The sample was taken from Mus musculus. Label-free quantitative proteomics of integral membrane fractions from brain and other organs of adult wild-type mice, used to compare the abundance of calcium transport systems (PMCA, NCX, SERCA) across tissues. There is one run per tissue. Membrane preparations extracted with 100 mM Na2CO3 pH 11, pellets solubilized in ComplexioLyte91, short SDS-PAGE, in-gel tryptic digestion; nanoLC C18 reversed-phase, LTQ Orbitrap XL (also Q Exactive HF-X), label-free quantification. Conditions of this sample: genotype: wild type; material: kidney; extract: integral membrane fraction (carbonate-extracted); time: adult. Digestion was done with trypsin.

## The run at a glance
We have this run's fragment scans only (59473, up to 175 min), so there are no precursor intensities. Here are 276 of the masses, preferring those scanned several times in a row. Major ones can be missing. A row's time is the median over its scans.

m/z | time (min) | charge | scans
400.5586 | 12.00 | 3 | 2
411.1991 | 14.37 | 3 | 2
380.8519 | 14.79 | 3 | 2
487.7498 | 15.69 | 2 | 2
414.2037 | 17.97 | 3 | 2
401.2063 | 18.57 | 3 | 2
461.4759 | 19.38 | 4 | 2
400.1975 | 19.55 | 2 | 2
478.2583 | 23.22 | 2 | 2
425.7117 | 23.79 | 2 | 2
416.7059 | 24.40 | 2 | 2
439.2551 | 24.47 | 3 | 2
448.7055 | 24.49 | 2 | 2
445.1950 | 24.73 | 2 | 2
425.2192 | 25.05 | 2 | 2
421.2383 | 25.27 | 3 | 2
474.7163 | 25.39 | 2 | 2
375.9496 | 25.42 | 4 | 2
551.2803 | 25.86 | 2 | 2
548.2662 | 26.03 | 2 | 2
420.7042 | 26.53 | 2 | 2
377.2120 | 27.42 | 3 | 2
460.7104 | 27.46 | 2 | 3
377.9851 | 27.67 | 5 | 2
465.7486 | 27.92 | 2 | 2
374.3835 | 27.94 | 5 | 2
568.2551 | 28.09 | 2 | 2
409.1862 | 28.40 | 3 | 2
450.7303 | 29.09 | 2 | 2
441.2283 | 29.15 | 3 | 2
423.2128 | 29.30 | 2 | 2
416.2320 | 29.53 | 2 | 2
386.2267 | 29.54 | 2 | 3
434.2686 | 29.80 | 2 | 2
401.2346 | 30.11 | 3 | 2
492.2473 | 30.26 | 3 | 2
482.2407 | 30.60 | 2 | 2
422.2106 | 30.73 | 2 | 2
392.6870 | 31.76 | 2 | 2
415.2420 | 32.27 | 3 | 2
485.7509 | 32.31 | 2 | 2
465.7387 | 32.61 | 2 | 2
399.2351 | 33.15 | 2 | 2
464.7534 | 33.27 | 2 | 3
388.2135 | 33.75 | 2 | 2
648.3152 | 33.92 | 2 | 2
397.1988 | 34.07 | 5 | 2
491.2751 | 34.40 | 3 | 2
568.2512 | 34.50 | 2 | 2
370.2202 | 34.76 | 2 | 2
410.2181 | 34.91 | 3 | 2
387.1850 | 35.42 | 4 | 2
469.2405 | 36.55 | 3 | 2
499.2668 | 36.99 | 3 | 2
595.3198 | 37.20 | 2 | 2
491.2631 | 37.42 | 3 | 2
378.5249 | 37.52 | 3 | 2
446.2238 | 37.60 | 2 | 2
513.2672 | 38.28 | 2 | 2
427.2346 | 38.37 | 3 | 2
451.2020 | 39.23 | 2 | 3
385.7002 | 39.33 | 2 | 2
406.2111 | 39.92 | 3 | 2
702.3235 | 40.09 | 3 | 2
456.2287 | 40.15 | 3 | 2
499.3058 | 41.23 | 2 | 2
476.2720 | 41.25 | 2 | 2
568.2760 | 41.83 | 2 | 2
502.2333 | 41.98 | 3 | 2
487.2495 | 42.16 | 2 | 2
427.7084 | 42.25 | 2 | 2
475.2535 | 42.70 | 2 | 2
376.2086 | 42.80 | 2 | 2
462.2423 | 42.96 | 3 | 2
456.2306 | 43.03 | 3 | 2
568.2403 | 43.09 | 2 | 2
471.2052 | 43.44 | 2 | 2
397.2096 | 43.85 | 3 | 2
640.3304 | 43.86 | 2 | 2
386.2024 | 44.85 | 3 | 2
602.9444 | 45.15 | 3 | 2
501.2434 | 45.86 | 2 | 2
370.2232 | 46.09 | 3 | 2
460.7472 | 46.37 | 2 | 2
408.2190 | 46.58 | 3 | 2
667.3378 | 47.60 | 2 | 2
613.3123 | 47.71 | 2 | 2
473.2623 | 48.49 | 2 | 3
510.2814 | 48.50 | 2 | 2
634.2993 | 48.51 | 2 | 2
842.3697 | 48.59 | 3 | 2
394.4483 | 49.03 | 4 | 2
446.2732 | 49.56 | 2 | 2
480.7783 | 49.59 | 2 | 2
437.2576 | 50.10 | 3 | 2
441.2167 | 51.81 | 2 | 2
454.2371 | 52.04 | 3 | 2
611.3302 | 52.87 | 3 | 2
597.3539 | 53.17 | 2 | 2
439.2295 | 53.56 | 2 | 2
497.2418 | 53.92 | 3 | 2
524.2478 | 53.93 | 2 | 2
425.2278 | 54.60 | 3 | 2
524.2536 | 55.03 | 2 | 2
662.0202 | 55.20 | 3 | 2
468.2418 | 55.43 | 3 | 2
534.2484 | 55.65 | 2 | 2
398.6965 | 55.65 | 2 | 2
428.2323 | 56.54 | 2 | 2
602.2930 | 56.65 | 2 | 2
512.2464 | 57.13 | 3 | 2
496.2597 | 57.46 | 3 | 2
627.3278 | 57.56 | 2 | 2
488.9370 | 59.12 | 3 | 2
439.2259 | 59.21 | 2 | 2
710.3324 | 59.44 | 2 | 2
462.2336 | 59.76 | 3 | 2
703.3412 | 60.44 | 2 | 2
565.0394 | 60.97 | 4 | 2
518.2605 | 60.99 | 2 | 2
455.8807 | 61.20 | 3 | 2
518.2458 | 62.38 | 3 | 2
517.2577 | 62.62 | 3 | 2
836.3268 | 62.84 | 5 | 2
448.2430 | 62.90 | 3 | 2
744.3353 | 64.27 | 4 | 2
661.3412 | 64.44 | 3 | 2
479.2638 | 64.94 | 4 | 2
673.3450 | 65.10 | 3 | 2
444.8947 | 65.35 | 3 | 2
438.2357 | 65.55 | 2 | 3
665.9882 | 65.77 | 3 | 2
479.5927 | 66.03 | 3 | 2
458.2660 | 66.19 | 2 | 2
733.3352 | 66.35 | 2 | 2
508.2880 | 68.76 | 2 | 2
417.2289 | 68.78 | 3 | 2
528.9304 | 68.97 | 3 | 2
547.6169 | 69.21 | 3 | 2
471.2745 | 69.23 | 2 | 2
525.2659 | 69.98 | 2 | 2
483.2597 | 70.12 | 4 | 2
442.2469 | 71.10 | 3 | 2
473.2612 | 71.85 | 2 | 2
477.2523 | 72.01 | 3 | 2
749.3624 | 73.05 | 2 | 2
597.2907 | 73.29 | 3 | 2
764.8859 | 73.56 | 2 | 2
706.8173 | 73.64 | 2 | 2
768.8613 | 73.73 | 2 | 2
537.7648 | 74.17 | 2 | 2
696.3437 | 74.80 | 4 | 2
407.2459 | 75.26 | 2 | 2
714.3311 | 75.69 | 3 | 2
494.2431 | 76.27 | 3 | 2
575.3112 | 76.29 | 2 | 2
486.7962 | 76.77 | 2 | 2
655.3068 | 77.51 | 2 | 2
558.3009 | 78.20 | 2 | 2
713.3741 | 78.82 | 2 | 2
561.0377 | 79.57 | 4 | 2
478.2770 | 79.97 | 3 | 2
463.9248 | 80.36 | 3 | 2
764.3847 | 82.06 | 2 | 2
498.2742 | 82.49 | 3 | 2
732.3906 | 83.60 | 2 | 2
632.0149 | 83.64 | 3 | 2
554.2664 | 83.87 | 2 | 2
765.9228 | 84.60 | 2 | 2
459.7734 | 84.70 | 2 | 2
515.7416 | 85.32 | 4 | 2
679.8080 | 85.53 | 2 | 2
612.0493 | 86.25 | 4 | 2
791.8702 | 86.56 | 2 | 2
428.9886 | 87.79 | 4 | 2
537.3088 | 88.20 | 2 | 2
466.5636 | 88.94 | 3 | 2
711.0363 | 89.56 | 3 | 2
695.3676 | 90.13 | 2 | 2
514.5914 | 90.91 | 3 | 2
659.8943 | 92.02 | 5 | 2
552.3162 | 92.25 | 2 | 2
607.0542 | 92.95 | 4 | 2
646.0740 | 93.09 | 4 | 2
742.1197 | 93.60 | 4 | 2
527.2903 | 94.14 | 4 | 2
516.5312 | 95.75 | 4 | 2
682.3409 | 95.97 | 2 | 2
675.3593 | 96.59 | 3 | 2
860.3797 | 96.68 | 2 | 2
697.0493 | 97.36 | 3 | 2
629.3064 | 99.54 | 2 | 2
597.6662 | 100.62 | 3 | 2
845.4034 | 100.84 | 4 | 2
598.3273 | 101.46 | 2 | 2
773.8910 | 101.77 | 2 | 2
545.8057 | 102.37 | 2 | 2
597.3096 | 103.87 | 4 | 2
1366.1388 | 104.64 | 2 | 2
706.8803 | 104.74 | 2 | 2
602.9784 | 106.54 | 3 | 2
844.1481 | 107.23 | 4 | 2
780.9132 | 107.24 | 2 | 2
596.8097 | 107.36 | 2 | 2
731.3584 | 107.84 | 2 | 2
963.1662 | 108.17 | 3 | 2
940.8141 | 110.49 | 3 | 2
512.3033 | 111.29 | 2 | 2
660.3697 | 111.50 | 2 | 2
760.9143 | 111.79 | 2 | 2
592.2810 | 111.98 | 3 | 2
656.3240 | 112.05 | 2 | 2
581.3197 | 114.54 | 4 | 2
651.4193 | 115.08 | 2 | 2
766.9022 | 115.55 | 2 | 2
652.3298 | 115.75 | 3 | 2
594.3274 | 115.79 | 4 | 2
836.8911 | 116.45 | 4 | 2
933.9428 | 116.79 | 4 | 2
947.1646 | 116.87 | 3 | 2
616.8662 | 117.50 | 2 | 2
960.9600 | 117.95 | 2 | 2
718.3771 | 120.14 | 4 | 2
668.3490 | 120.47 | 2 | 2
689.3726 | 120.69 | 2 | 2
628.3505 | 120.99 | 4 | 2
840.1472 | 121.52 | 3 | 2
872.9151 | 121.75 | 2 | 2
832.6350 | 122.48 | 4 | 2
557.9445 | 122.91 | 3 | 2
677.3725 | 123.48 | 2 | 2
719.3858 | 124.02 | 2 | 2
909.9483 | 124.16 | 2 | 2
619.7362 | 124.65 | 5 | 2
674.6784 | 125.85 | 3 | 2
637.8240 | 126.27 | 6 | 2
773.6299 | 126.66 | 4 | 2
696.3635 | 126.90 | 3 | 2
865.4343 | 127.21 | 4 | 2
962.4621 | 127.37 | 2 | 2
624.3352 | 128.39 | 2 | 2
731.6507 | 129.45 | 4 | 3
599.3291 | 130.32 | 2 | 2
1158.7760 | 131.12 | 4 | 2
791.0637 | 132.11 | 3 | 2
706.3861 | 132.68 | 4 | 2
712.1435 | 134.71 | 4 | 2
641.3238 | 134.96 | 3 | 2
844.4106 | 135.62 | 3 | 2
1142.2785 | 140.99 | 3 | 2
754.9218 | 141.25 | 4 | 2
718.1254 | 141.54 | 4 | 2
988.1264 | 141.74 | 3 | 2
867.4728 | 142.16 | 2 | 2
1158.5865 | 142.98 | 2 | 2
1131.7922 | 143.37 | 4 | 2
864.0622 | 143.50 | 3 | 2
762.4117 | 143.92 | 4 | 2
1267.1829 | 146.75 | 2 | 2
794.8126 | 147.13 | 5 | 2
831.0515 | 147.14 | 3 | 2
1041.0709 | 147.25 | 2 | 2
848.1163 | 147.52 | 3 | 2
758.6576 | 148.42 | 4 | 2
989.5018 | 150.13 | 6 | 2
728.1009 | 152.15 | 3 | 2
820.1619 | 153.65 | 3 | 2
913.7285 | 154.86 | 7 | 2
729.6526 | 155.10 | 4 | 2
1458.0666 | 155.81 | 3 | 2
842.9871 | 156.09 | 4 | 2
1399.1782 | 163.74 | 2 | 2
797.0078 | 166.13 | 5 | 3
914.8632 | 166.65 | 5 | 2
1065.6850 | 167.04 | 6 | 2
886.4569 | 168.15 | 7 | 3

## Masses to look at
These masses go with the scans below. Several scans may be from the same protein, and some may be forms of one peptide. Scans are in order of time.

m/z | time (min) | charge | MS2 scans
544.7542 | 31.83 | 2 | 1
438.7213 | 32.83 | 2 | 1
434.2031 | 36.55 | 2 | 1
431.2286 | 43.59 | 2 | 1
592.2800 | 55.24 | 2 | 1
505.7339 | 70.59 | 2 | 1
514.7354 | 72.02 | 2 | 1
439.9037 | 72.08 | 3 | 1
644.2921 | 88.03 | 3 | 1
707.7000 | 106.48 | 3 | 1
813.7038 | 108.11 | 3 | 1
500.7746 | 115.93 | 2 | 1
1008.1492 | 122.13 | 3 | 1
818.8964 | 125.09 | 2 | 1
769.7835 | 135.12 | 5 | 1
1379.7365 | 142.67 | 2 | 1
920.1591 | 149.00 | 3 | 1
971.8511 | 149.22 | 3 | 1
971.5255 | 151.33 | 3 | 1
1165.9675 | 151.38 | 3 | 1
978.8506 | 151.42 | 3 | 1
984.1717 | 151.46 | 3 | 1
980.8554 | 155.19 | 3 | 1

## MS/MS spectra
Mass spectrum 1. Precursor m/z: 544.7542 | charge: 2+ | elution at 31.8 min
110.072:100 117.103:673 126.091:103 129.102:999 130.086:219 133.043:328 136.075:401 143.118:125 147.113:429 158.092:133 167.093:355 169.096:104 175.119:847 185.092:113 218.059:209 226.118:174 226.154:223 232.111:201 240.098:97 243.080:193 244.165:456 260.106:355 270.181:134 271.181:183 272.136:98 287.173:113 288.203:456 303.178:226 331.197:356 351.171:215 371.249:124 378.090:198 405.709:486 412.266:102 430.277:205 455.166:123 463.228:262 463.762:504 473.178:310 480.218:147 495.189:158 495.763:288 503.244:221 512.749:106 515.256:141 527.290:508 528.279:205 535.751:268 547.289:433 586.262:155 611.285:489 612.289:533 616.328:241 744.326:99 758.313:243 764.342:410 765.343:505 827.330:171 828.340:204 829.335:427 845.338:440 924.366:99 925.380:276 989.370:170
Call: YDH(+57.02)LGDSPK
Match confidence: favoured, 75%
Next best: other, outside chance, 25%
From: NADH-ubiquinone oxidoreductase 75 kDa subunit, mitochondrial (Ndufs1, Q91VD9), if the peptide is right
Ions assigned:
m/z 110.07: imm H
m/z 129.10: y1-H2O+
m/z 130.09: y1-NH3+
m/z 136.08: imm Y
m/z 147.11: y1+
m/z 226.15: y2-H2O+
m/z 244.17: y2+
m/z 331.20: y3+
m/z 405.71: y7++
m/z 455.17: b3-H2O+
m/z 463.23: y8++
m/z 473.18: b3+
m/z 480.22: int DH(+57.02)LG
m/z 503.24: y5+
m/z 535.75: precursor-H2O++
m/z 586.26: b4+
m/z 616.33: y6+
m/z 758.31: b6+
m/z 827.33: b7-H2O+
m/z 845.34: b7+

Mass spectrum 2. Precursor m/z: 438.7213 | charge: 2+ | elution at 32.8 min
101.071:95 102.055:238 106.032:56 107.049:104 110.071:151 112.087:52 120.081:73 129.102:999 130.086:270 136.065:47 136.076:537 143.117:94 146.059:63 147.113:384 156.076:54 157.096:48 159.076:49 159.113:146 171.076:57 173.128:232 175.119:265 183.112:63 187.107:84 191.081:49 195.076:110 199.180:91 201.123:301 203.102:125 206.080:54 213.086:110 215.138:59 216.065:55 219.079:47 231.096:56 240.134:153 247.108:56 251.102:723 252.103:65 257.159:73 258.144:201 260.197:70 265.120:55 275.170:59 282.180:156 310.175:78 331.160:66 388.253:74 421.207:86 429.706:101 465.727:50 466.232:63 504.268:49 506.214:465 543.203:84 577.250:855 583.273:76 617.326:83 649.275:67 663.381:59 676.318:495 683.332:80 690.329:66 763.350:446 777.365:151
Call: LSVAGNC(+57.02)R
Match confidence: secure, 99%
Next best: none
From: NADH-ubiquinone oxidoreductase 75 kDa subunit, mitochondrial (Ndufs1, Q91VD9)
Ions assigned:
m/z 112.09: imm R-NH3
m/z 173.13: a2+
m/z 175.12: y1+
m/z 183.11: b2-H2O+
m/z 201.12: b2+
m/z 240.13: int SVA-H2O
m/z 258.14: int SVA
m/z 282.18: b3-H2O+
m/z 506.21: y4+
m/z 577.25: y5+
m/z 676.32: y6+
m/z 763.35: y7+

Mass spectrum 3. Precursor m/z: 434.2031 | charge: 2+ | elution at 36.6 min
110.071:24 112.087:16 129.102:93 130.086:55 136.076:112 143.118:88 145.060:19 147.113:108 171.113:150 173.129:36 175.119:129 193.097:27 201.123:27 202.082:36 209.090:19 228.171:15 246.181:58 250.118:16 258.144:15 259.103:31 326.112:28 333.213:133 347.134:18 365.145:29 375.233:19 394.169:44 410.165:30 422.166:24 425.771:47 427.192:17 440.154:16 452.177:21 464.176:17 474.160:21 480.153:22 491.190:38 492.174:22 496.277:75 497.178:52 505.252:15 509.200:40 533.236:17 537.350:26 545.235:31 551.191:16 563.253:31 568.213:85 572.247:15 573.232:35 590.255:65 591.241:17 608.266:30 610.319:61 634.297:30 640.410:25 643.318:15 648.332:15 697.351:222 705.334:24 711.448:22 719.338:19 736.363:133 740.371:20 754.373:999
Call: LSVAGNC(+47.98)R
Match confidence: uncertain, 40%
Next best: other, uncertain, 60%
From: NADH-ubiquinone oxidoreductase 75 kDa subunit, mitochondrial (Ndufs1, Q91VD9), if the peptide is right
Ions assigned:
m/z 112.09: imm R-NH3
m/z 173.13: a2+
m/z 175.12: y1+
m/z 201.12: b2+
m/z 326.11: y2+
m/z 440.15: y3+
m/z 480.15: y4-NH3+
m/z 497.18: y4+
m/z 551.19: y5-NH3+
m/z 568.21: y5+

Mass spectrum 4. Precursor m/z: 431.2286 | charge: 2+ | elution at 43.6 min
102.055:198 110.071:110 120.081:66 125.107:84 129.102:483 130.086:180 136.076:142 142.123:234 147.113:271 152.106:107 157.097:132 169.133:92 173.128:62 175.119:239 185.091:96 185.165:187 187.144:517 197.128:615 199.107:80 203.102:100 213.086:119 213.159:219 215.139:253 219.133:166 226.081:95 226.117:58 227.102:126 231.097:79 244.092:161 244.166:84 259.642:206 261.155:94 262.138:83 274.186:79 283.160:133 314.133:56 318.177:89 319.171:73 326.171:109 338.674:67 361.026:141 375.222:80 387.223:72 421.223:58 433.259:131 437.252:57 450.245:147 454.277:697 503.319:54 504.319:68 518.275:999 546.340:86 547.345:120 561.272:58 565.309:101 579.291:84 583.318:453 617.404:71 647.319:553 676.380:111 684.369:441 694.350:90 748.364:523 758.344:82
Call: LTEPM(+15.99)VR
Match confidence: secure, 99%
Next best: none
From: NADH-ubiquinone oxidoreductase 75 kDa subunit, mitochondrial (Ndufs1, Q91VD9)
Ions assigned:
m/z 102.06: imm E
m/z 175.12: y1+
m/z 187.14: a2+
m/z 197.13: b2-H2O+
m/z 215.14: b2+
m/z 259.64: y4++
m/z 274.19: y2+
m/z 326.17: b3-H2O+
m/z 421.22: y3+
m/z 454.28: y4-CH4SO+
m/z 518.28: y4+
m/z 583.32: y5-CH4SO+
m/z 647.32: y5+
m/z 684.37: y6-CH4SO+
m/z 748.36: y6+

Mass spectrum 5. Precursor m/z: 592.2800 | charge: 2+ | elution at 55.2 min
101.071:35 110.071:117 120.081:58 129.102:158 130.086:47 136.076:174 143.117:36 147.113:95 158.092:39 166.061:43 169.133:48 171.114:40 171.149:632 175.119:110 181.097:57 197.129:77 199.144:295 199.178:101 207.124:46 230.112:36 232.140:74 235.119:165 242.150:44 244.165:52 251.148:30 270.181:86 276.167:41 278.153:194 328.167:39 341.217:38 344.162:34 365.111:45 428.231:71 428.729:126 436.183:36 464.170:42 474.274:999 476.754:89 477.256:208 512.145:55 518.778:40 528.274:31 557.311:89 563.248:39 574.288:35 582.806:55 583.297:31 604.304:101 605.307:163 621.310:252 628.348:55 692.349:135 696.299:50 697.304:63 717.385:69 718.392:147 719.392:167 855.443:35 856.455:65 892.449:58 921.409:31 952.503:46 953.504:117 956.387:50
Call: VVAAC(+47.98)AM(+15.99)PVMK
Match confidence: probable, 90%
Next best: none
From: NADH-ubiquinone oxidoreductase 75 kDa subunit, mitochondrial (Ndufs1, Q91VD9)
Ions assigned:
m/z 129.10: y1-H2O+
m/z 130.09: y1-NH3+
m/z 143.12: int VA-CO
m/z 147.11: y1+
m/z 169.13: int PV-CO
m/z 171.11: int VA
m/z 171.15: a2+
m/z 197.13: int PV
m/z 199.14: b2+
m/z 242.15: int VAA
m/z 270.18: b3+
m/z 278.15: y2+
m/z 328.17: int PVM
m/z 341.22: b4+
m/z 344.16: int M(+15.99)PV
m/z 365.11: int AAC(+47.98)A
m/z 474.27: y4+
m/z 557.31: y5-CH4SO+
m/z 563.25: b6+
m/z 621.31: y5+
m/z 628.35: y6-CH4SO+
m/z 692.35: y6+

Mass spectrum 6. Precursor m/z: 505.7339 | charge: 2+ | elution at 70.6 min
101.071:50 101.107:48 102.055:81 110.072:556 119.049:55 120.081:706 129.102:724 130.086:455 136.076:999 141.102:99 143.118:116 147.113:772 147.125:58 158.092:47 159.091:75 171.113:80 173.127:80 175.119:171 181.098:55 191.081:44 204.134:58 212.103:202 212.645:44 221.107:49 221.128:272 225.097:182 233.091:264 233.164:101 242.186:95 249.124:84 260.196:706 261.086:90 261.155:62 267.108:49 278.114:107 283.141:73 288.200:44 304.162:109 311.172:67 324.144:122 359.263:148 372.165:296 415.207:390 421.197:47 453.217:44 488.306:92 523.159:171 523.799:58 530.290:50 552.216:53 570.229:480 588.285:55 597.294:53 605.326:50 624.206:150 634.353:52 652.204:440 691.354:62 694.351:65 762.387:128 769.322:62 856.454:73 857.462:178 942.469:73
Call: HSFC(+47.98)EVLK
Match confidence: probable, 90%
Next best: none
From: NADH-ubiquinone oxidoreductase 75 kDa subunit, mitochondrial (Ndufs1, Q91VD9)
Ions assigned:
m/z 101.11: imm K
m/z 102.06: imm E
m/z 110.07: imm H
m/z 120.08: imm F
m/z 129.10: y1-H2O+
m/z 130.09: y1-NH3+
m/z 147.11: y1+
m/z 225.10: b2+
m/z 242.19: y2-H2O+
m/z 260.20: y2+
m/z 359.26: y3+
m/z 372.17: b3+
m/z 488.31: y4+
m/z 523.16: b4+
m/z 624.21: a5+
m/z 652.20: b5+

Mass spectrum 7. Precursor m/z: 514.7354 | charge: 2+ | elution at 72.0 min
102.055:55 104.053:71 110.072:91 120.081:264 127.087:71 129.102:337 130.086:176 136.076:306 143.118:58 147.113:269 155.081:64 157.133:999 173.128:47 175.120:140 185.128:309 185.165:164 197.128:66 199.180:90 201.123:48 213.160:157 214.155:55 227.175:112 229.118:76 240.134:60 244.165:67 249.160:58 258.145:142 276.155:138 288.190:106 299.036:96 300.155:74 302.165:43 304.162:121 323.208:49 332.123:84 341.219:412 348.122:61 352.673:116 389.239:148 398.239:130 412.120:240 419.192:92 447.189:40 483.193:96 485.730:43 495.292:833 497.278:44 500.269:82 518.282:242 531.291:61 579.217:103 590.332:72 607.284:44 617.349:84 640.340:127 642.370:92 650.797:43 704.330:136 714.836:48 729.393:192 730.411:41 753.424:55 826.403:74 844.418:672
Call: M(+15.99)C(+47.98)LVEIEK
Match confidence: probable, 90%
Next best: none
From: NADH-ubiquinone oxidoreductase 75 kDa subunit, mitochondrial (Ndufs1, Q91VD9)
Ions assigned:
m/z 102.06: imm E
m/z 104.05: imm M
m/z 129.10: y1-H2O+
m/z 130.09: y1-NH3+
m/z 147.11: y1+
m/z 258.15: y2-H2O+
m/z 276.16: y2+
m/z 299.04: b2+
m/z 348.12: b3-CH4SO+
m/z 389.24: y3+
m/z 412.12: b3+
m/z 447.19: b4-CH4SO+
m/z 500.27: y4-H2O+
m/z 518.28: y4+
m/z 617.35: y5+

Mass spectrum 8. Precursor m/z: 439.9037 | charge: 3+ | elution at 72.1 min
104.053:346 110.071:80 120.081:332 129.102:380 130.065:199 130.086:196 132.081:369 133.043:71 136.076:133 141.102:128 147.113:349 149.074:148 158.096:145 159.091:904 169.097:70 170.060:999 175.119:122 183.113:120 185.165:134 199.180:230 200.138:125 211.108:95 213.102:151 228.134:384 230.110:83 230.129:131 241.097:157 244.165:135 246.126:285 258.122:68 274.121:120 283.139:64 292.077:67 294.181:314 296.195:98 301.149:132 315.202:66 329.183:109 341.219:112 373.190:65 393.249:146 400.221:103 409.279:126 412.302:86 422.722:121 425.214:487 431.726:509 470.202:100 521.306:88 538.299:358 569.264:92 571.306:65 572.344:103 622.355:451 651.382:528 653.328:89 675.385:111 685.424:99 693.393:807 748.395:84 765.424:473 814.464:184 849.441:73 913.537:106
Call: MC(+57.02)LVEIEKAPK
Match confidence: probable, 90%
Next best: none
From: NADH-ubiquinone oxidoreductase 75 kDa subunit, mitochondrial (Ndufs1, Q91VD9)
Ions assigned:
m/z 104.05: imm M
m/z 129.10: y1-H2O+
m/z 130.09: y1-NH3+
m/z 133.04: imm C(cam)
m/z 147.11: y1+
m/z 244.17: y2+
m/z 292.08: b2+
m/z 315.20: y3+
m/z 572.34: y5+
m/z 685.42: y6+
m/z 814.46: y7+
m/z 913.54: y8+
Looks chimeric with: INLIYSR, charge 2, m/z 439.76; its peaks: y1+ 175.12, b2+ 228.13, b3+ 341.22, y3+ 425.21, y4+ 538.30, y5+ 651.38, y6+ 765.42

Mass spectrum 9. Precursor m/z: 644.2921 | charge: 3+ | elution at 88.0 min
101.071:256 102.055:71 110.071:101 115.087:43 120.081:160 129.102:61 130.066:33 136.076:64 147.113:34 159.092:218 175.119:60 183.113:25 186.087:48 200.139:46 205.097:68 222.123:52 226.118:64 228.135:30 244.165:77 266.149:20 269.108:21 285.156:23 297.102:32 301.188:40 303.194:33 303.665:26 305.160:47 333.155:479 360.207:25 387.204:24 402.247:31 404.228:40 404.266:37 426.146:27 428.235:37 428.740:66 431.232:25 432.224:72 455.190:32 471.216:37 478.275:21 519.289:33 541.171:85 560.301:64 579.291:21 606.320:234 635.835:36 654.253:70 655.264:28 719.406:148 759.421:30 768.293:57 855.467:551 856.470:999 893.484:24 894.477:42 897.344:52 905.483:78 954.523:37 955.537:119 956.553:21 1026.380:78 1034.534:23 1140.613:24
Call: (+27.99)-MHEDINEEWISDKTR
Match confidence: probable, 85%
Next best: other, outside chance, 15%
From: NADH-ubiquinone oxidoreductase 75 kDa subunit, mitochondrial (Ndufs1, Q91VD9)
Ions assigned:
m/z 102.06: imm E
m/z 110.07: imm H
m/z 159.09: imm W
m/z 175.12: y1+
m/z 269.11: a2+
m/z 297.10: b2+
m/z 303.67: y5++
m/z 360.21: y6++
m/z 387.20: int WIS
m/z 404.27: y3+
m/z 426.15: b3+
m/z 519.29: y4+
m/z 541.17: b4+
m/z 606.32: y5+
m/z 654.25: b5+
m/z 719.41: y6+
m/z 768.29: b6+
m/z 897.34: b7+
m/z 905.48: y7+
m/z 1026.38: b8+
m/z 1034.53: y8+

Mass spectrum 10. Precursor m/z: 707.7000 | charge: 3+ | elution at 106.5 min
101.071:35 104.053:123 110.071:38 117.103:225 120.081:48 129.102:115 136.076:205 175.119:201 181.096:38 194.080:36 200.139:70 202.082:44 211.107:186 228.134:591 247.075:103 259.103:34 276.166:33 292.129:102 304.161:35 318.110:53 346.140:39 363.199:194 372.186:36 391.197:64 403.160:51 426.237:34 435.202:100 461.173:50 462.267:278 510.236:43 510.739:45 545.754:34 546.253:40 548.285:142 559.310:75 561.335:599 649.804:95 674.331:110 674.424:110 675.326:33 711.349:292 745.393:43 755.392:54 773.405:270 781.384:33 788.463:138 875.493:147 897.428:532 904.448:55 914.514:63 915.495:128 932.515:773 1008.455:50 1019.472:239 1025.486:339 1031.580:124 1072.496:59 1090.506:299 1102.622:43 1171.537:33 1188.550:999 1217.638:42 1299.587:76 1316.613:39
Call: KTESIDVMDAVGSNIVVSTR
Match confidence: secure, 99%
Next best: none
From: NADH-ubiquinone oxidoreductase 75 kDa subunit, mitochondrial (Ndufs1, Q91VD9)
Ions assigned:
m/z 104.05: imm M
m/z 175.12: y1+
m/z 202.08: int SN
m/z 247.08: int MD
m/z 259.10: int GSN
m/z 276.17: y2+
m/z 318.11: int MDA
m/z 346.14: int DVM
m/z 363.20: y3+
m/z 372.19: int GSNI
m/z 461.17: int DVMD
m/z 462.27: y4+
m/z 510.24: b9++
m/z 510.74: b9++ M+1
m/z 545.75: b10++
m/z 546.25: b10++ M+1
m/z 559.31: b5+
m/z 561.34: y5+
m/z 674.33: b6+
m/z 674.42: y6+
m/z 755.39: b7-H2O+
m/z 773.41: b7+
m/z 788.46: y7+
m/z 875.49: y8+
m/z 904.45: b8+
m/z 914.51: y9-H2O+
m/z 915.50: y9-NH3+
m/z 932.52: y9+
m/z 1019.47: b9+
m/z 1031.58: y10+
m/z 1072.50: b10-H2O+
m/z 1090.51: b10+
m/z 1102.62: y11+
m/z 1217.64: y12+
m/z 1316.61: b13-NH3+
Looks chimeric with: VQYQWYLMER, charge 2, m/z 708.34; its peaks: b2+ 228.13, y2+ 304.16, b3+ 391.20, y3+ 435.20, y4+ 548.29, y5+ 711.35, y6+ 897.43, y7+ 1025.49, y8+ 1188.55

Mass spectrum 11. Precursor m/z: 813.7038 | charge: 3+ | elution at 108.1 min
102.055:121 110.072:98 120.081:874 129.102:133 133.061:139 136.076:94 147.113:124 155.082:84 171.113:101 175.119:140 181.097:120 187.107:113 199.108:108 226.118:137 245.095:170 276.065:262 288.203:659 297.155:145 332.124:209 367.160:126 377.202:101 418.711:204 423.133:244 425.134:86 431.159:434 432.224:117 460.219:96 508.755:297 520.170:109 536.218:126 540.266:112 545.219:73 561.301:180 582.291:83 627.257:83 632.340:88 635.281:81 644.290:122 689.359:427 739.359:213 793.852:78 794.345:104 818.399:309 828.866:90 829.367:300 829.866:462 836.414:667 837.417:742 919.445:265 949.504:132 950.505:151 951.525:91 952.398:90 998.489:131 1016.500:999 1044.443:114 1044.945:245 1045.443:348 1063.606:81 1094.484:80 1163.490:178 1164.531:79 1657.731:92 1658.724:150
Call: VDSDNLC(+57.02)TEEIFPTEGAGTDLR
Match confidence: probable, 90%
Next best: none
From: NADH-ubiquinone oxidoreductase 75 kDa subunit, mitochondrial (Ndufs1, Q91VD9)
Ions assigned:
m/z 102.06: imm E
m/z 120.08: imm F
m/z 175.12: y1+
m/z 187.11: a2+
m/z 288.20: y2+
m/z 508.76: y10++
m/z 520.17: int C(+57.02)TEE
m/z 561.30: y5+
m/z 582.29: y11++
m/z 627.26: b6-NH3+
m/z 632.34: y6+
m/z 644.29: b6+
m/z 689.36: y7+
m/z 818.40: y8+
m/z 919.45: y9+
m/z 998.49: y10-H2O+
m/z 1016.50: y10+
Looks chimeric with: DC(+57.02)FIVYQGHHGDVGAPM(+15.99)ADVILPGAAYTEK, charge 4, m/z 812.64; its peaks: y1+ 147.11, b2+ 276.07, y3+ 377.20, b3+ 423.13, b4+ 536.22, y4+ 540.27, y7+ 739.36, y8+ 836.41, y9+ 949.50

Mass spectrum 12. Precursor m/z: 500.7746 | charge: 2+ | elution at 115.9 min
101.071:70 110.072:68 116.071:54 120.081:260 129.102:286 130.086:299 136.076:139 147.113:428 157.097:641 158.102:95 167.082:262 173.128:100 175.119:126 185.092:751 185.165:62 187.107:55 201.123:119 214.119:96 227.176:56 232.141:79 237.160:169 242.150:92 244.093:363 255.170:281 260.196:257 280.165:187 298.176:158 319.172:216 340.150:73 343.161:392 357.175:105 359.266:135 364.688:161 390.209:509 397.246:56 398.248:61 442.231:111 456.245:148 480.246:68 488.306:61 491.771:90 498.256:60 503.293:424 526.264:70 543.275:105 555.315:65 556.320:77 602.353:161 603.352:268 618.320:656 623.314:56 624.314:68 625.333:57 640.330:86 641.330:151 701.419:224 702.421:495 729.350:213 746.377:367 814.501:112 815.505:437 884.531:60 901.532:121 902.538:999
Call: (+27.99)-ILQDIASGR
Match confidence: favoured, 80%
Next best: other, outside chance, 20%
From: NADH-ubiquinone oxidoreductase 75 kDa subunit, mitochondrial (Ndufs1, Q91VD9), if the peptide is right
Ions assigned:
m/z 101.07: imm Q
m/z 175.12: y1+
m/z 227.18: a2+
m/z 232.14: y2+
m/z 237.16: b2-H2O+
m/z 255.17: b2+
m/z 319.17: y3+
m/z 357.18: int LQD
m/z 364.69: y7-H2O++
m/z 390.21: y4+
m/z 480.25: b4-H2O+
m/z 491.77: precursor-H2O++
m/z 498.26: b4+
m/z 503.29: y5+
m/z 618.32: y6+
m/z 729.35: y7-NH3+
m/z 746.38: y7+

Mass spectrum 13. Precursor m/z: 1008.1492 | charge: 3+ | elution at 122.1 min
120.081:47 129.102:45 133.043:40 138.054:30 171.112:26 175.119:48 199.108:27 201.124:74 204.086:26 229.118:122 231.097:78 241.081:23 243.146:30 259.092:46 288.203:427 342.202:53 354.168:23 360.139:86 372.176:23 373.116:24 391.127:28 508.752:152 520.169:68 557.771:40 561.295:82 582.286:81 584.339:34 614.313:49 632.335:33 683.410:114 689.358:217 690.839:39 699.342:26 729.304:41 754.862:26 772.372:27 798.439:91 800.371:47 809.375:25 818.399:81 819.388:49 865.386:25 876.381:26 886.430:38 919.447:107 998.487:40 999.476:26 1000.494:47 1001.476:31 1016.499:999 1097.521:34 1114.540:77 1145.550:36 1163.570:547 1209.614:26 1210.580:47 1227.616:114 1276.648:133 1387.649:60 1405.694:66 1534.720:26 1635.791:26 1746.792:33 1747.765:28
Against scan 11, this peptide measures about 583.34 Da heavier. The peaks in common include scan 11's y5+, y6+, y7+, y8+, y9+, y10+, y10++ and y11++. Moved by the same mass: that scan's b6+ to 1227.62 (b11+ here).
Call: DLLNKVDSDNLC(+57.02)TEEIFPTEGAGTDLR
Match confidence: secure, 99%
Next best: none
From: NADH-ubiquinone oxidoreductase 75 kDa subunit, mitochondrial (Ndufs1, Q91VD9)
Ions assigned:
m/z 120.08: imm F
m/z 133.04: imm C(cam)
m/z 171.11: int PT-CO
m/z 175.12: y1+
m/z 199.11: int PT
m/z 201.12: a2+
m/z 229.12: b2+
m/z 231.10: int TE
m/z 241.08: int EE-H2O
m/z 243.15: int NK
m/z 259.09: int EE
m/z 288.20: y2+
m/z 342.20: b3+
m/z 354.17: int EEI-H2O
m/z 360.14: int TEE
m/z 372.18: int EEI
m/z 373.12: int C(+57.02)TE-H2O
m/z 391.13: int C(+57.02)TE
m/z 508.75: y10++
m/z 520.17: int C(+57.02)TEE
m/z 557.77: b10++
m/z 561.30: y5+
m/z 582.29: y11++
m/z 584.34: b5+
m/z 614.31: b11++
m/z 632.34: y6+
m/z 683.41: b6+
m/z 689.36: y7+
m/z 798.44: b7+
m/z 800.37: b14-H2O++
m/z 809.38: b14++
m/z 818.40: y8+
m/z 865.39: b15-NH3++
m/z 919.45: y9+
m/z 998.49: y10-H2O+
m/z 999.48: y10-NH3+
m/z 1000.49: b9+
m/z 1016.50: y10+
m/z 1097.52: b10-NH3+
m/z 1114.54: b10+
m/z 1145.55: y11-H2O+
m/z 1163.57: y11+
m/z 1209.61: b11-H2O+
m/z 1210.58: b11-NH3+
m/z 1227.62: b11+
m/z 1276.65: y12+
m/z 1387.65: b12+
m/z 1405.69: y13+
m/z 1534.72: y14+
m/z 1635.79: y15+
m/z 1746.79: b15+

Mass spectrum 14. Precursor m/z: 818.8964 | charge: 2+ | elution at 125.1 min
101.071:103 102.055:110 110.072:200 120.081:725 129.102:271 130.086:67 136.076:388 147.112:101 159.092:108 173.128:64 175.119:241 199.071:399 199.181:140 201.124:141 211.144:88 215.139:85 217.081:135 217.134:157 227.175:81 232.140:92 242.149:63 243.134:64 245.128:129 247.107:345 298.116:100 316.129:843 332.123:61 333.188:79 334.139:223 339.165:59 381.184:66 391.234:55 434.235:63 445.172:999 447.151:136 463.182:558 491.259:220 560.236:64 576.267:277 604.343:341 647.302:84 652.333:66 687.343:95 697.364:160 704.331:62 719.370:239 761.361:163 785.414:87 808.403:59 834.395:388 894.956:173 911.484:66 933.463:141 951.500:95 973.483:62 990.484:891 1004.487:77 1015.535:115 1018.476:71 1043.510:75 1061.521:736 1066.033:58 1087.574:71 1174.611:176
Call: (+27.99)-FASEIAGVDDLGTTGR
Match confidence: probable, 90%
Next best: none
From: NADH-ubiquinone oxidoreductase 75 kDa subunit, mitochondrial (Ndufs1, Q91VD9)
Ions assigned:
m/z 102.06: imm E
m/z 120.08: imm F
m/z 175.12: y1+
m/z 199.07: int SE-H2O
m/z 215.14: int EI-CO
m/z 217.08: int SE
m/z 232.14: y2+
m/z 242.15: int IAG
m/z 243.13: int EI
m/z 247.11: b2+
m/z 316.13: b3-H2O+
m/z 333.19: y3+
m/z 334.14: b3+
m/z 434.24: y4+
m/z 445.17: b4-H2O+
m/z 463.18: b4+
m/z 491.26: y5+
m/z 576.27: b5+
m/z 604.34: y6+
m/z 647.30: b6+
m/z 652.33: y13++
m/z 704.33: b7+
m/z 719.37: y7+
m/z 834.40: y8+
m/z 933.46: y9+
m/z 990.48: y10+
m/z 1043.51: y11-H2O+
m/z 1061.52: y11+
m/z 1174.61: y12+

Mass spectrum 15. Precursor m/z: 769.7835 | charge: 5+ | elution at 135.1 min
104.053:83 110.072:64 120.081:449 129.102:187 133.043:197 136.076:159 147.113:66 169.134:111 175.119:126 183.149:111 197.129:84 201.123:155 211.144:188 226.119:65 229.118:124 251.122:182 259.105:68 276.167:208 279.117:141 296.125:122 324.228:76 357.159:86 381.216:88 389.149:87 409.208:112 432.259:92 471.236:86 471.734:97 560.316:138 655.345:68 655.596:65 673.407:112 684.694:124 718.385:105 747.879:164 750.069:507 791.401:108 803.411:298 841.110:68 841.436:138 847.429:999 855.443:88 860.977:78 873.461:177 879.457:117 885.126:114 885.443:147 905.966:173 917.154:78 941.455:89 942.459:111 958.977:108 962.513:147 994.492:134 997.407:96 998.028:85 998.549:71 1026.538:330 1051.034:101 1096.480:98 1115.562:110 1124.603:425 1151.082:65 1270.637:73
Call: MFMSELSGNVIDIC(+57.02)PVGALTSKPYAFTARPWETR
Match confidence: probable, 90%
Next best: none
From: NADH-ubiquinone oxidoreductase 75 kDa subunit, mitochondrial (Ndufs1, Q91VD9)
Ions assigned:
m/z 104.05: imm M
m/z 120.08: imm F
m/z 133.04: imm C(cam)
m/z 136.08: imm Y
m/z 169.13: int PV-CO
m/z 175.12: y1+
m/z 197.13: int PV
m/z 201.12: int LS
m/z 229.12: int ID
m/z 251.12: a2+
m/z 259.11: int SGN
m/z 276.17: y2+
m/z 279.12: b2+
m/z 357.16: int C(+57.02)PV
m/z 389.15: int DIC(+57.02)
m/z 684.69: y18+++
m/z 747.88: y12++
m/z 750.07: y20+++
m/z 803.41: y21+++
m/z 841.11: y22+++
m/z 855.44: y14++
m/z 879.46: y23+++
m/z 905.97: y15++
m/z 962.51: y16++
m/z 997.41: b9+
m/z 998.03: y17++
m/z 1026.54: y18++
m/z 1096.48: b10+
m/z 1124.60: y20++

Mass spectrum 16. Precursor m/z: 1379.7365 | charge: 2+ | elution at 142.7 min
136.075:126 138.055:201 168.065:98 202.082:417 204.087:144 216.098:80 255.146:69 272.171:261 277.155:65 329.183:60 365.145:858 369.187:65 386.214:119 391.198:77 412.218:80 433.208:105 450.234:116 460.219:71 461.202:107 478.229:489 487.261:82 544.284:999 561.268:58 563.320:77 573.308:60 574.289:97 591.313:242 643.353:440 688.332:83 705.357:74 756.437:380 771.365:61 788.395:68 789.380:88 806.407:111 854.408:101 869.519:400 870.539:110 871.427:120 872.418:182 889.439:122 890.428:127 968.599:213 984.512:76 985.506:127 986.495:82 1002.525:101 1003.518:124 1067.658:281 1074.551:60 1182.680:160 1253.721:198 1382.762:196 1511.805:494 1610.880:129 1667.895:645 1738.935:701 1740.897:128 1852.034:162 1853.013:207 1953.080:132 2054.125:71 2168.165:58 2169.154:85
Call: SNYLLNTTIAGVEEADVVLLVGTNPR
Match confidence: secure, 99%
Next best: none
From: NADH-ubiquinone oxidoreductase 75 kDa subunit, mitochondrial (Ndufs1, Q91VD9)
Ions assigned:
m/z 136.08: imm Y
m/z 202.08: b2+
m/z 216.10: int NT
m/z 255.15: y2-NH3+
m/z 272.17: y2+
m/z 277.16: int YL
m/z 329.18: int LNT
m/z 365.15: b3+
m/z 369.19: y3-NH3+
m/z 386.21: y3+
m/z 391.20: int NYL
m/z 450.23: a4+
m/z 460.22: b4-H2O+
m/z 461.20: b4-NH3+
m/z 478.23: b4+
m/z 487.26: y4+
m/z 544.28: y5+
m/z 563.32: a5+
m/z 573.31: b5-H2O+
m/z 574.29: b5-NH3+
m/z 591.31: b5+
m/z 643.35: y6+
m/z 688.33: b6-NH3+
m/z 705.36: b6+
m/z 756.44: y7+
m/z 788.40: b7-H2O+
m/z 789.38: b7-NH3+
m/z 806.41: b7+
m/z 869.52: y8+
m/z 889.44: b8-H2O+
m/z 890.43: b8-NH3+
m/z 1002.53: b9-H2O+
m/z 1003.52: b9-NH3+
m/z 1067.66: y10+
m/z 1074.55: b10-NH3+
m/z 1182.68: y11+
m/z 1253.72: y12+
m/z 1382.76: y13+
m/z 1511.81: y14+
m/z 1610.88: y15+
m/z 1667.90: y16+
m/z 1738.94: y17+
m/z 1852.03: y18+
m/z 1953.08: y19+
m/z 2054.13: y20+
m/z 2168.17: y21+
m/z 2169.15: y21+ M+1

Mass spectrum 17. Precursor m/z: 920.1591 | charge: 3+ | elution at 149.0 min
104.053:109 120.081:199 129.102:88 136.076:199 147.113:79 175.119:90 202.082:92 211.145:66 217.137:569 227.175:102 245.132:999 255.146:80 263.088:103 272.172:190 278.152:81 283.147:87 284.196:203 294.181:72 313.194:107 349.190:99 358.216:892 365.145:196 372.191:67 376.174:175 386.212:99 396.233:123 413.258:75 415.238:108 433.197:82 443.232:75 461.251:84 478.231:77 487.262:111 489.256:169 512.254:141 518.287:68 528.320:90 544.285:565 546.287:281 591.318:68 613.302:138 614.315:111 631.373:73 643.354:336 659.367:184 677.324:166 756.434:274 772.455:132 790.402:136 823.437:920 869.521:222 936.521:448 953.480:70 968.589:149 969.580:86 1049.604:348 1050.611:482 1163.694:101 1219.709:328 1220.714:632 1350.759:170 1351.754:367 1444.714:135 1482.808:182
Same neutral mass as scan 16, at another charge, but 6 min later. Recurring here: scan 16's b5+, y2+, y3+, y4+, y5+, y6+, y7+ and y8+.
Call: SNYLLNTTIAGVEEADVVLLVGTNPR
Match confidence: secure, 99%
Next best: none
From: NADH-ubiquinone oxidoreductase 75 kDa subunit, mitochondrial (Ndufs1, Q91VD9)
Ions assigned:
m/z 136.08: imm Y
m/z 175.12: y1+
m/z 202.08: b2+
m/z 255.15: y2-NH3+
m/z 272.17: y2+
m/z 365.15: b3+
m/z 372.19: int VGTN
m/z 386.21: y3+
m/z 478.23: b4+
m/z 487.26: y4+
m/z 544.29: y5+
m/z 591.32: b5+
m/z 643.35: y6+
m/z 756.43: y7+
m/z 869.52: y8+
m/z 968.59: y9+

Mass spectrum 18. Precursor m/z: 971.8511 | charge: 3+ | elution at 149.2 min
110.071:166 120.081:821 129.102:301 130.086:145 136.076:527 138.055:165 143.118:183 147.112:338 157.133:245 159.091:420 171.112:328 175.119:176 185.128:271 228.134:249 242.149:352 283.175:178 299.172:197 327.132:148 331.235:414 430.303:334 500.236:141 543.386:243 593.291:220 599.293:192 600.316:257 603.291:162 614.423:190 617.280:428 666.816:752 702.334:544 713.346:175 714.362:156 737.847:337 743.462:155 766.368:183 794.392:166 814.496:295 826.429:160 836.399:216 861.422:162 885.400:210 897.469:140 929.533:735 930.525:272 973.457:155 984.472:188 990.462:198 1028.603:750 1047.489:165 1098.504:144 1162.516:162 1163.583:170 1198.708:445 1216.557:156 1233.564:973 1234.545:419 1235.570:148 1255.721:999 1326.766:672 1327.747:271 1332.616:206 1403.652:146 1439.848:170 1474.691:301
Call: VAGMLQNFEGN(+0.98)AVAAIAGGLVDAEALVALK
Match confidence: probable, 95%
Next best: none
From: NADH-ubiquinone oxidoreductase 75 kDa subunit, mitochondrial (Ndufs1, Q91VD9)
Ions assigned:
m/z 120.08: imm F
m/z 129.10: y1-H2O+
m/z 130.09: y1-NH3+
m/z 143.12: a2+
m/z 147.11: y1+
m/z 157.13: int AI-CO
m/z 171.11: b2+
m/z 185.13: int AI
m/z 228.13: b3+
m/z 242.15: int LQ
m/z 299.17: int IAGG
m/z 331.24: y3+
m/z 430.30: y4+
m/z 543.39: y5+
m/z 600.32: b6+
m/z 614.42: y6+
m/z 714.36: b7+
m/z 743.46: y7+
m/z 814.50: y8+
m/z 861.42: b8+
m/z 929.53: y9+
m/z 973.46: b9-NH3+
m/z 990.46: b9+
m/z 1028.60: y10+
m/z 1047.49: b10+
m/z 1162.52: b11+
m/z 1198.71: y12+
m/z 1233.56: b12+
m/z 1255.72: y13+
m/z 1326.77: y14+
m/z 1332.62: b13+
m/z 1403.65: b14+
m/z 1439.85: y15+
m/z 1474.69: b15+

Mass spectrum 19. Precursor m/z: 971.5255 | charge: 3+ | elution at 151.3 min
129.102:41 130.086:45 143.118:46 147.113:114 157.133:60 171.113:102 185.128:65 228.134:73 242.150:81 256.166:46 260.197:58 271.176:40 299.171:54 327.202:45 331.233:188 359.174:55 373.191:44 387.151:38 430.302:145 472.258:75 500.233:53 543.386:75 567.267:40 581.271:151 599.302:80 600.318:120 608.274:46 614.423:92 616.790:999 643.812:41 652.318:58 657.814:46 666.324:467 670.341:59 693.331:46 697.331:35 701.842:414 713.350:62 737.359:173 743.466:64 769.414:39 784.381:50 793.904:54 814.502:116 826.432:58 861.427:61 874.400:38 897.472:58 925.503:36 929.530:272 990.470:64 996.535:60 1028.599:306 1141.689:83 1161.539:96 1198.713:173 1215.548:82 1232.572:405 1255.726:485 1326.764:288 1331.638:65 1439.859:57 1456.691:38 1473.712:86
Against scan 18, the neutral mass is about 0.98 Da lighter. Shared peaks include that scan's y7+, y8+, y9+, y10+, y12+, y13+, y14+ and y15+. Moved by the same mass: scan 18's b11+ to 1161.54, b12+ to 1232.57, b13+ to 1331.64, b15+ to 1473.71.
Call: VAGMLQNFEGNAVAAIAGGLVDAEALVALK
Match confidence: secure, 99%
Next best: none
From: NADH-ubiquinone oxidoreductase 75 kDa subunit, mitochondrial (Ndufs1, Q91VD9)
Ions assigned:
m/z 129.10: y1-H2O+
m/z 130.09: y1-NH3+
m/z 143.12: a2+
m/z 147.11: y1+
m/z 157.13: int AI-CO
m/z 171.11: b2+
m/z 185.13: int AI
m/z 228.13: b3+
m/z 242.15: int LQ
m/z 256.17: int AAI
m/z 260.20: y2+
m/z 299.17: int IAGG
m/z 327.20: int AAIA
m/z 331.23: y3+
m/z 359.17: b4+
m/z 373.19: int MLQ
m/z 387.15: int DAEA
m/z 430.30: y4+
m/z 472.26: b5+
m/z 543.39: y5+
m/z 600.32: b6+
m/z 614.42: y6+
m/z 697.33: b7-NH3+
m/z 743.47: y7+
m/z 814.50: y8+
m/z 861.43: b8+
m/z 929.53: y9+
m/z 990.47: b9+
m/z 1028.60: y10+
m/z 1141.69: y11+
m/z 1161.54: b11+
m/z 1198.71: y12+
m/z 1215.55: b12-NH3+
m/z 1232.57: b12+
m/z 1255.73: y13+
m/z 1326.76: y14+
m/z 1331.64: b13+
m/z 1439.86: y15+
m/z 1456.69: b15-NH3+
m/z 1473.71: b15+

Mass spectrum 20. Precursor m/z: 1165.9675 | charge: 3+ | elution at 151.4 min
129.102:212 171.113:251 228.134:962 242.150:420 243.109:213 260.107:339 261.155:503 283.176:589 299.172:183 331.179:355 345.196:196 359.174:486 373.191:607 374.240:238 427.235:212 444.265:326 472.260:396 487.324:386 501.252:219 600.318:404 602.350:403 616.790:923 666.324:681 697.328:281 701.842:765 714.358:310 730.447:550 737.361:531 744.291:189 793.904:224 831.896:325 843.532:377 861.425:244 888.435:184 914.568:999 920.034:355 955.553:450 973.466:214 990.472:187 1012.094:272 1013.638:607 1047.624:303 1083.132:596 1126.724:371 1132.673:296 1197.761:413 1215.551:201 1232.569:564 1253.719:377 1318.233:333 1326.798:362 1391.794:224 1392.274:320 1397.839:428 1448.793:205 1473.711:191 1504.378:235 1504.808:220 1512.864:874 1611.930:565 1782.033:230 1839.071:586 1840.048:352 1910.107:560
Against scan 19, the neutral mass is about 583.33 Da heavier. Recurring here: that scan's b3+, b4+, b5+, b6+, b8+, b9+, b12+ and b15+. Moved by the same mass: scan 19's y1+ to 730.45 (y6+ here), y2+ to 843.53 (y7+ here), y3+ to 914.57 (y8+ here), y4+ to 1013.64 (y9+ here), y5+ to 1126.72 (y10+ here).
Call: VAGMLQNFEGNAVAAIAGGLVDAEALVALKDLLNK
Match confidence: secure, 99%
Next best: none
From: NADH-ubiquinone oxidoreductase 75 kDa subunit, mitochondrial (Ndufs1, Q91VD9)
Ions assigned:
m/z 129.10: y1-H2O+
m/z 171.11: b2+
m/z 228.13: b3+
m/z 242.15: int LQ
m/z 243.11: int QN
m/z 260.11: int AGM
m/z 261.16: y2+
m/z 299.17: int IAGG
m/z 331.18: a4+
m/z 359.17: b4+
m/z 373.19: int MLQ
m/z 374.24: y3+
m/z 444.27: a5+
m/z 472.26: b5+
m/z 487.32: y4+
m/z 600.32: b6+
m/z 602.35: y5+
m/z 697.33: b7-NH3+
m/z 714.36: b7+
m/z 730.45: y6+
m/z 843.53: y7+
m/z 861.43: b8+
m/z 914.57: y8+
m/z 920.03: y18++
m/z 955.55: y19++
m/z 990.47: b9+
m/z 1012.09: y20++
m/z 1013.64: y9+
m/z 1083.13: y22++
m/z 1126.72: y10+
m/z 1132.67: y23++
m/z 1197.76: y11+
m/z 1215.55: b12-NH3+
m/z 1232.57: b12+
m/z 1253.72: y26++
m/z 1318.23: y27++
m/z 1326.80: y12+
m/z 1397.84: y13+
m/z 1448.79: y29++
m/z 1473.71: b15+
m/z 1512.86: y14+
m/z 1611.93: y15+
m/z 1782.03: y17+
m/z 1839.07: y18+
m/z 1910.11: y19+

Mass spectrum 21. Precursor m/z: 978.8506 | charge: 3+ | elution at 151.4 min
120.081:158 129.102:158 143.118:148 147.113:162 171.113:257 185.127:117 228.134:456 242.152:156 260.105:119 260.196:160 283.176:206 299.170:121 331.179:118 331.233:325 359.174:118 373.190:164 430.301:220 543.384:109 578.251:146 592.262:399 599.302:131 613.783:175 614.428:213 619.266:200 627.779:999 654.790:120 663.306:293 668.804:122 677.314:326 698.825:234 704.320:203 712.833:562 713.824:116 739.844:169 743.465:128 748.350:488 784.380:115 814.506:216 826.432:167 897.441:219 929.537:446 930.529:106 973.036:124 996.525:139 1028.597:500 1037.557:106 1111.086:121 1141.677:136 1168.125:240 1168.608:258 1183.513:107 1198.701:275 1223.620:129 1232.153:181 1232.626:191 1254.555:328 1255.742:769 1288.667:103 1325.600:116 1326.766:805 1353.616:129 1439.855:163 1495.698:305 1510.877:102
Compared with scan 19, the neutral mass is about 21.98 Da heavier. Recurring here: scan 19's y8+, y9+, y10+, y11+, y12+, y13+, y14+ and y15+. Shifted by that mass: scan 19's b11+ to 1183.51, b12+ to 1254.56, b13+ to 1353.62, b15+ to 1495.70.
Call: VAGMLQNFEGNAVAAIAGGLVDAEALVALK and a sodium ion in place of a proton (+21.982 Da), position not fixed by the fragments
Match confidence: probable, 90%
Next best: none
From: NADH-ubiquinone oxidoreductase 75 kDa subunit, mitochondrial (Ndufs1, Q91VD9)
Ions assigned:
m/z 120.08: imm F
m/z 129.10: y1-H2O+
m/z 143.12: a2+
m/z 147.11: y1+
m/z 171.11: b2+
m/z 185.13: int AI
m/z 228.13: b3+
m/z 242.15: int LQ
m/z 260.11: int AGM
m/z 260.20: y2+
m/z 299.17: int IAGG
m/z 331.18: a4+
m/z 331.23: y3+
m/z 359.17: b4+
m/z 373.19: int MLQ
m/z 430.30: y4+
m/z 543.38: y5+
m/z 614.43: y6+
m/z 743.47: y7+
m/z 814.51: y8+
m/z 929.54: y9+
m/z 1028.60: y10+
m/z 1037.56: y22++
m/z 1111.09: y23++
m/z 1141.68: y11+
m/z 1168.13: y24++
m/z 1183.51: b11+
m/z 1198.70: y12+
m/z 1223.62: y25-NH3++
m/z 1232.15: y25++
m/z 1254.56: b12+
m/z 1255.74: y13+
m/z 1288.67: y26++
m/z 1326.77: y14+
m/z 1353.62: b13+
m/z 1439.86: y15+
m/z 1495.70: b15+
m/z 1510.88: y16+

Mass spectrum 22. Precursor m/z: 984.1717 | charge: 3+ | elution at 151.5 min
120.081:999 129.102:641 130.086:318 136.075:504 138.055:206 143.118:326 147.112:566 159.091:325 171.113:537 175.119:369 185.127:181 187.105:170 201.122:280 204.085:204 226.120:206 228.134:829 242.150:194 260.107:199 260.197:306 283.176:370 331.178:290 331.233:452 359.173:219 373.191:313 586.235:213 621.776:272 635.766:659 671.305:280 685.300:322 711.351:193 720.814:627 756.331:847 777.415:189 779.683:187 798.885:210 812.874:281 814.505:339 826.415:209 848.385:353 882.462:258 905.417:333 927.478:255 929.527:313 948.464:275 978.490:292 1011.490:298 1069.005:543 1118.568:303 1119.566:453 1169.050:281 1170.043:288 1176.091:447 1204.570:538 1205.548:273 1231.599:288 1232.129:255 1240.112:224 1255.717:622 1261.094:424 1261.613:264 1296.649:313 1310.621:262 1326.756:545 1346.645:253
Call: VAGMLQNFEGNAVAAIAGGLVDAEALVALK, carrying a calcium ion in place of two protons (+37.947 Da) at an undetermined site
Match confidence: uncertain, 40%
Next best: other, uncertain, 60%
From: NADH-ubiquinone oxidoreductase 75 kDa subunit, mitochondrial (Ndufs1, Q91VD9), if the peptide is right
Ions assigned:
m/z 120.08: imm F
m/z 129.10: y1-H2O+
m/z 130.09: y1-NH3+
m/z 143.12: a2+
m/z 147.11: y1+
m/z 171.11: b2+
m/z 228.13: b3+
m/z 242.15: int AVA
m/z 260.11: int AGM
m/z 260.20: y2+
m/z 331.18: a4+
m/z 331.23: y3+
m/z 359.17: b4+
m/z 373.19: int MLQ
m/z 814.51: y8+
m/z 929.53: y9+
m/z 978.49: precursor-NH3+++
m/z 1176.09: y24++
m/z 1231.60: y25-NH3++
m/z 1240.11: y25++
m/z 1255.72: y13+
m/z 1296.65: y26++
m/z 1326.76: y14+

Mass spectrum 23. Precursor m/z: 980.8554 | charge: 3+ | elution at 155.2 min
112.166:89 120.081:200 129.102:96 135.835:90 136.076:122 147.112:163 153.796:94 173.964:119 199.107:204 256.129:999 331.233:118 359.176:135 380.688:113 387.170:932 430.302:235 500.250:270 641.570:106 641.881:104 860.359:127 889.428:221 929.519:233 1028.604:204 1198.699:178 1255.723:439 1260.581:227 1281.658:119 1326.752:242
Call: (+27.99)-VAGMLQNFEGNAVAAIAGGLVDAEALVALK
Match confidence: uncertain, 40%
Next best: other, uncertain, 60%
From: NADH-ubiquinone oxidoreductase 75 kDa subunit, mitochondrial (Ndufs1, Q91VD9), if the peptide is right
Ions assigned:
m/z 120.08: imm F
m/z 129.10: y1-H2O+
m/z 147.11: y1+
m/z 199.11: b2+
m/z 256.13: b3+
m/z 331.23: y3+
m/z 359.18: a4+
m/z 387.17: b4+
m/z 430.30: y4+
m/z 500.25: b5+
m/z 889.43: b8+
m/z 929.52: y9+
m/z 1028.60: y10+
m/z 1198.70: y12+
m/z 1255.72: y13+
m/z 1260.58: b12+
m/z 1326.75: y14+

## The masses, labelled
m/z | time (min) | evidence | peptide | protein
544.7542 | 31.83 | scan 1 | YDH(+57.02)LGDSPK (uncertain) | Ndufs1, if the peptide is right
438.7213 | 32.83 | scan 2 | LSVAGNC(+57.02)R | Ndufs1
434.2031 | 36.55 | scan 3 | LSVAGNC(+47.98)R (only a guess) | Ndufs1, if the peptide is right
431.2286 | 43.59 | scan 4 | LTEPM(+15.99)VR | Ndufs1
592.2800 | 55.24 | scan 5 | VVAAC(+47.98)AM(+15.99)PVMK | Ndufs1
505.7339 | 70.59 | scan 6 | HSFC(+47.98)EVLK | Ndufs1
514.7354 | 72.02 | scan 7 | M(+15.99)C(+47.98)LVEIEK | Ndufs1
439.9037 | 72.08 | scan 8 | MC(+57.02)LVEIEKAPK | Ndufs1
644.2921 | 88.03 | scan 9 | (+27.99)-MHEDINEEWISDKTR | Ndufs1
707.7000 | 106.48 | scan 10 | KTESIDVMDAVGSNIVVSTR | Ndufs1
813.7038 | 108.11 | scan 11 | VDSDNLC(+57.02)TEEIFPTEGAGTDLR | Ndufs1
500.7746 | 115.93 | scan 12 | (+27.99)-ILQDIASGR (uncertain) | Ndufs1, if the peptide is right
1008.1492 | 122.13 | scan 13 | DLLNKVDSDNLC(+57.02)TEEIFPTEGAGTDLR | Ndufs1
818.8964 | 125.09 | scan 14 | (+27.99)-FASEIAGVDDLGTTGR | Ndufs1
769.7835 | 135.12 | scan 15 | MFMSELSGNVIDIC(+57.02)PVGALTSKPYAFTARPWETR | Ndufs1
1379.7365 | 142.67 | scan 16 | SNYLLNTTIAGVEEADVVLLVGTNPR | Ndufs1
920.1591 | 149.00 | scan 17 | SNYLLNTTIAGVEEADVVLLVGTNPR | Ndufs1
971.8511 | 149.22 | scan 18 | VAGMLQNFEGN(+0.98)AVAAIAGGLVDAEALVALK | Ndufs1
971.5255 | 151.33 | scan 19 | VAGMLQNFEGNAVAAIAGGLVDAEALVALK | Ndufs1
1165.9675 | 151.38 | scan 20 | VAGMLQNFEGNAVAAIAGGLVDAEALVALKDLLNK | Ndufs1
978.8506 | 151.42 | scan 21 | VAGMLQNFEGNAVAAIAGGLVDAEALVALK plus a sodium ion in place of a proton (+21.982 Da), site not determined | Ndufs1
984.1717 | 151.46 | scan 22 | VAGMLQNFEGNAVAAIAGGLVDAEALVALK, carrying a calcium ion in place of two protons (+37.947 Da) at an undetermined site (only a guess) | Ndufs1, if the peptide is right
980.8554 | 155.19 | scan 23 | (+27.99)-VAGMLQNFEGNAVAAIAGGLVDAEALVALK (only a guess) | Ndufs1, if the peptide is right

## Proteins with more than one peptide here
- Scans 2, 4, 5, 6, 7, 8, 9, 10, 11, 13, 14, 15, 16, 17, 18, 19, 20 and 21: 15 peptides of NADH-ubiquinone oxidoreductase 75 kDa subunit, mitochondrial (Ndufs1, Q91VD9). These scans cover residues 69-98, 185-200, 213-266, 277-291, 302-308, 326-408 and 460-467 of its 727 residues. Scans 1, 3, 12, 22 and 23 may belong here too.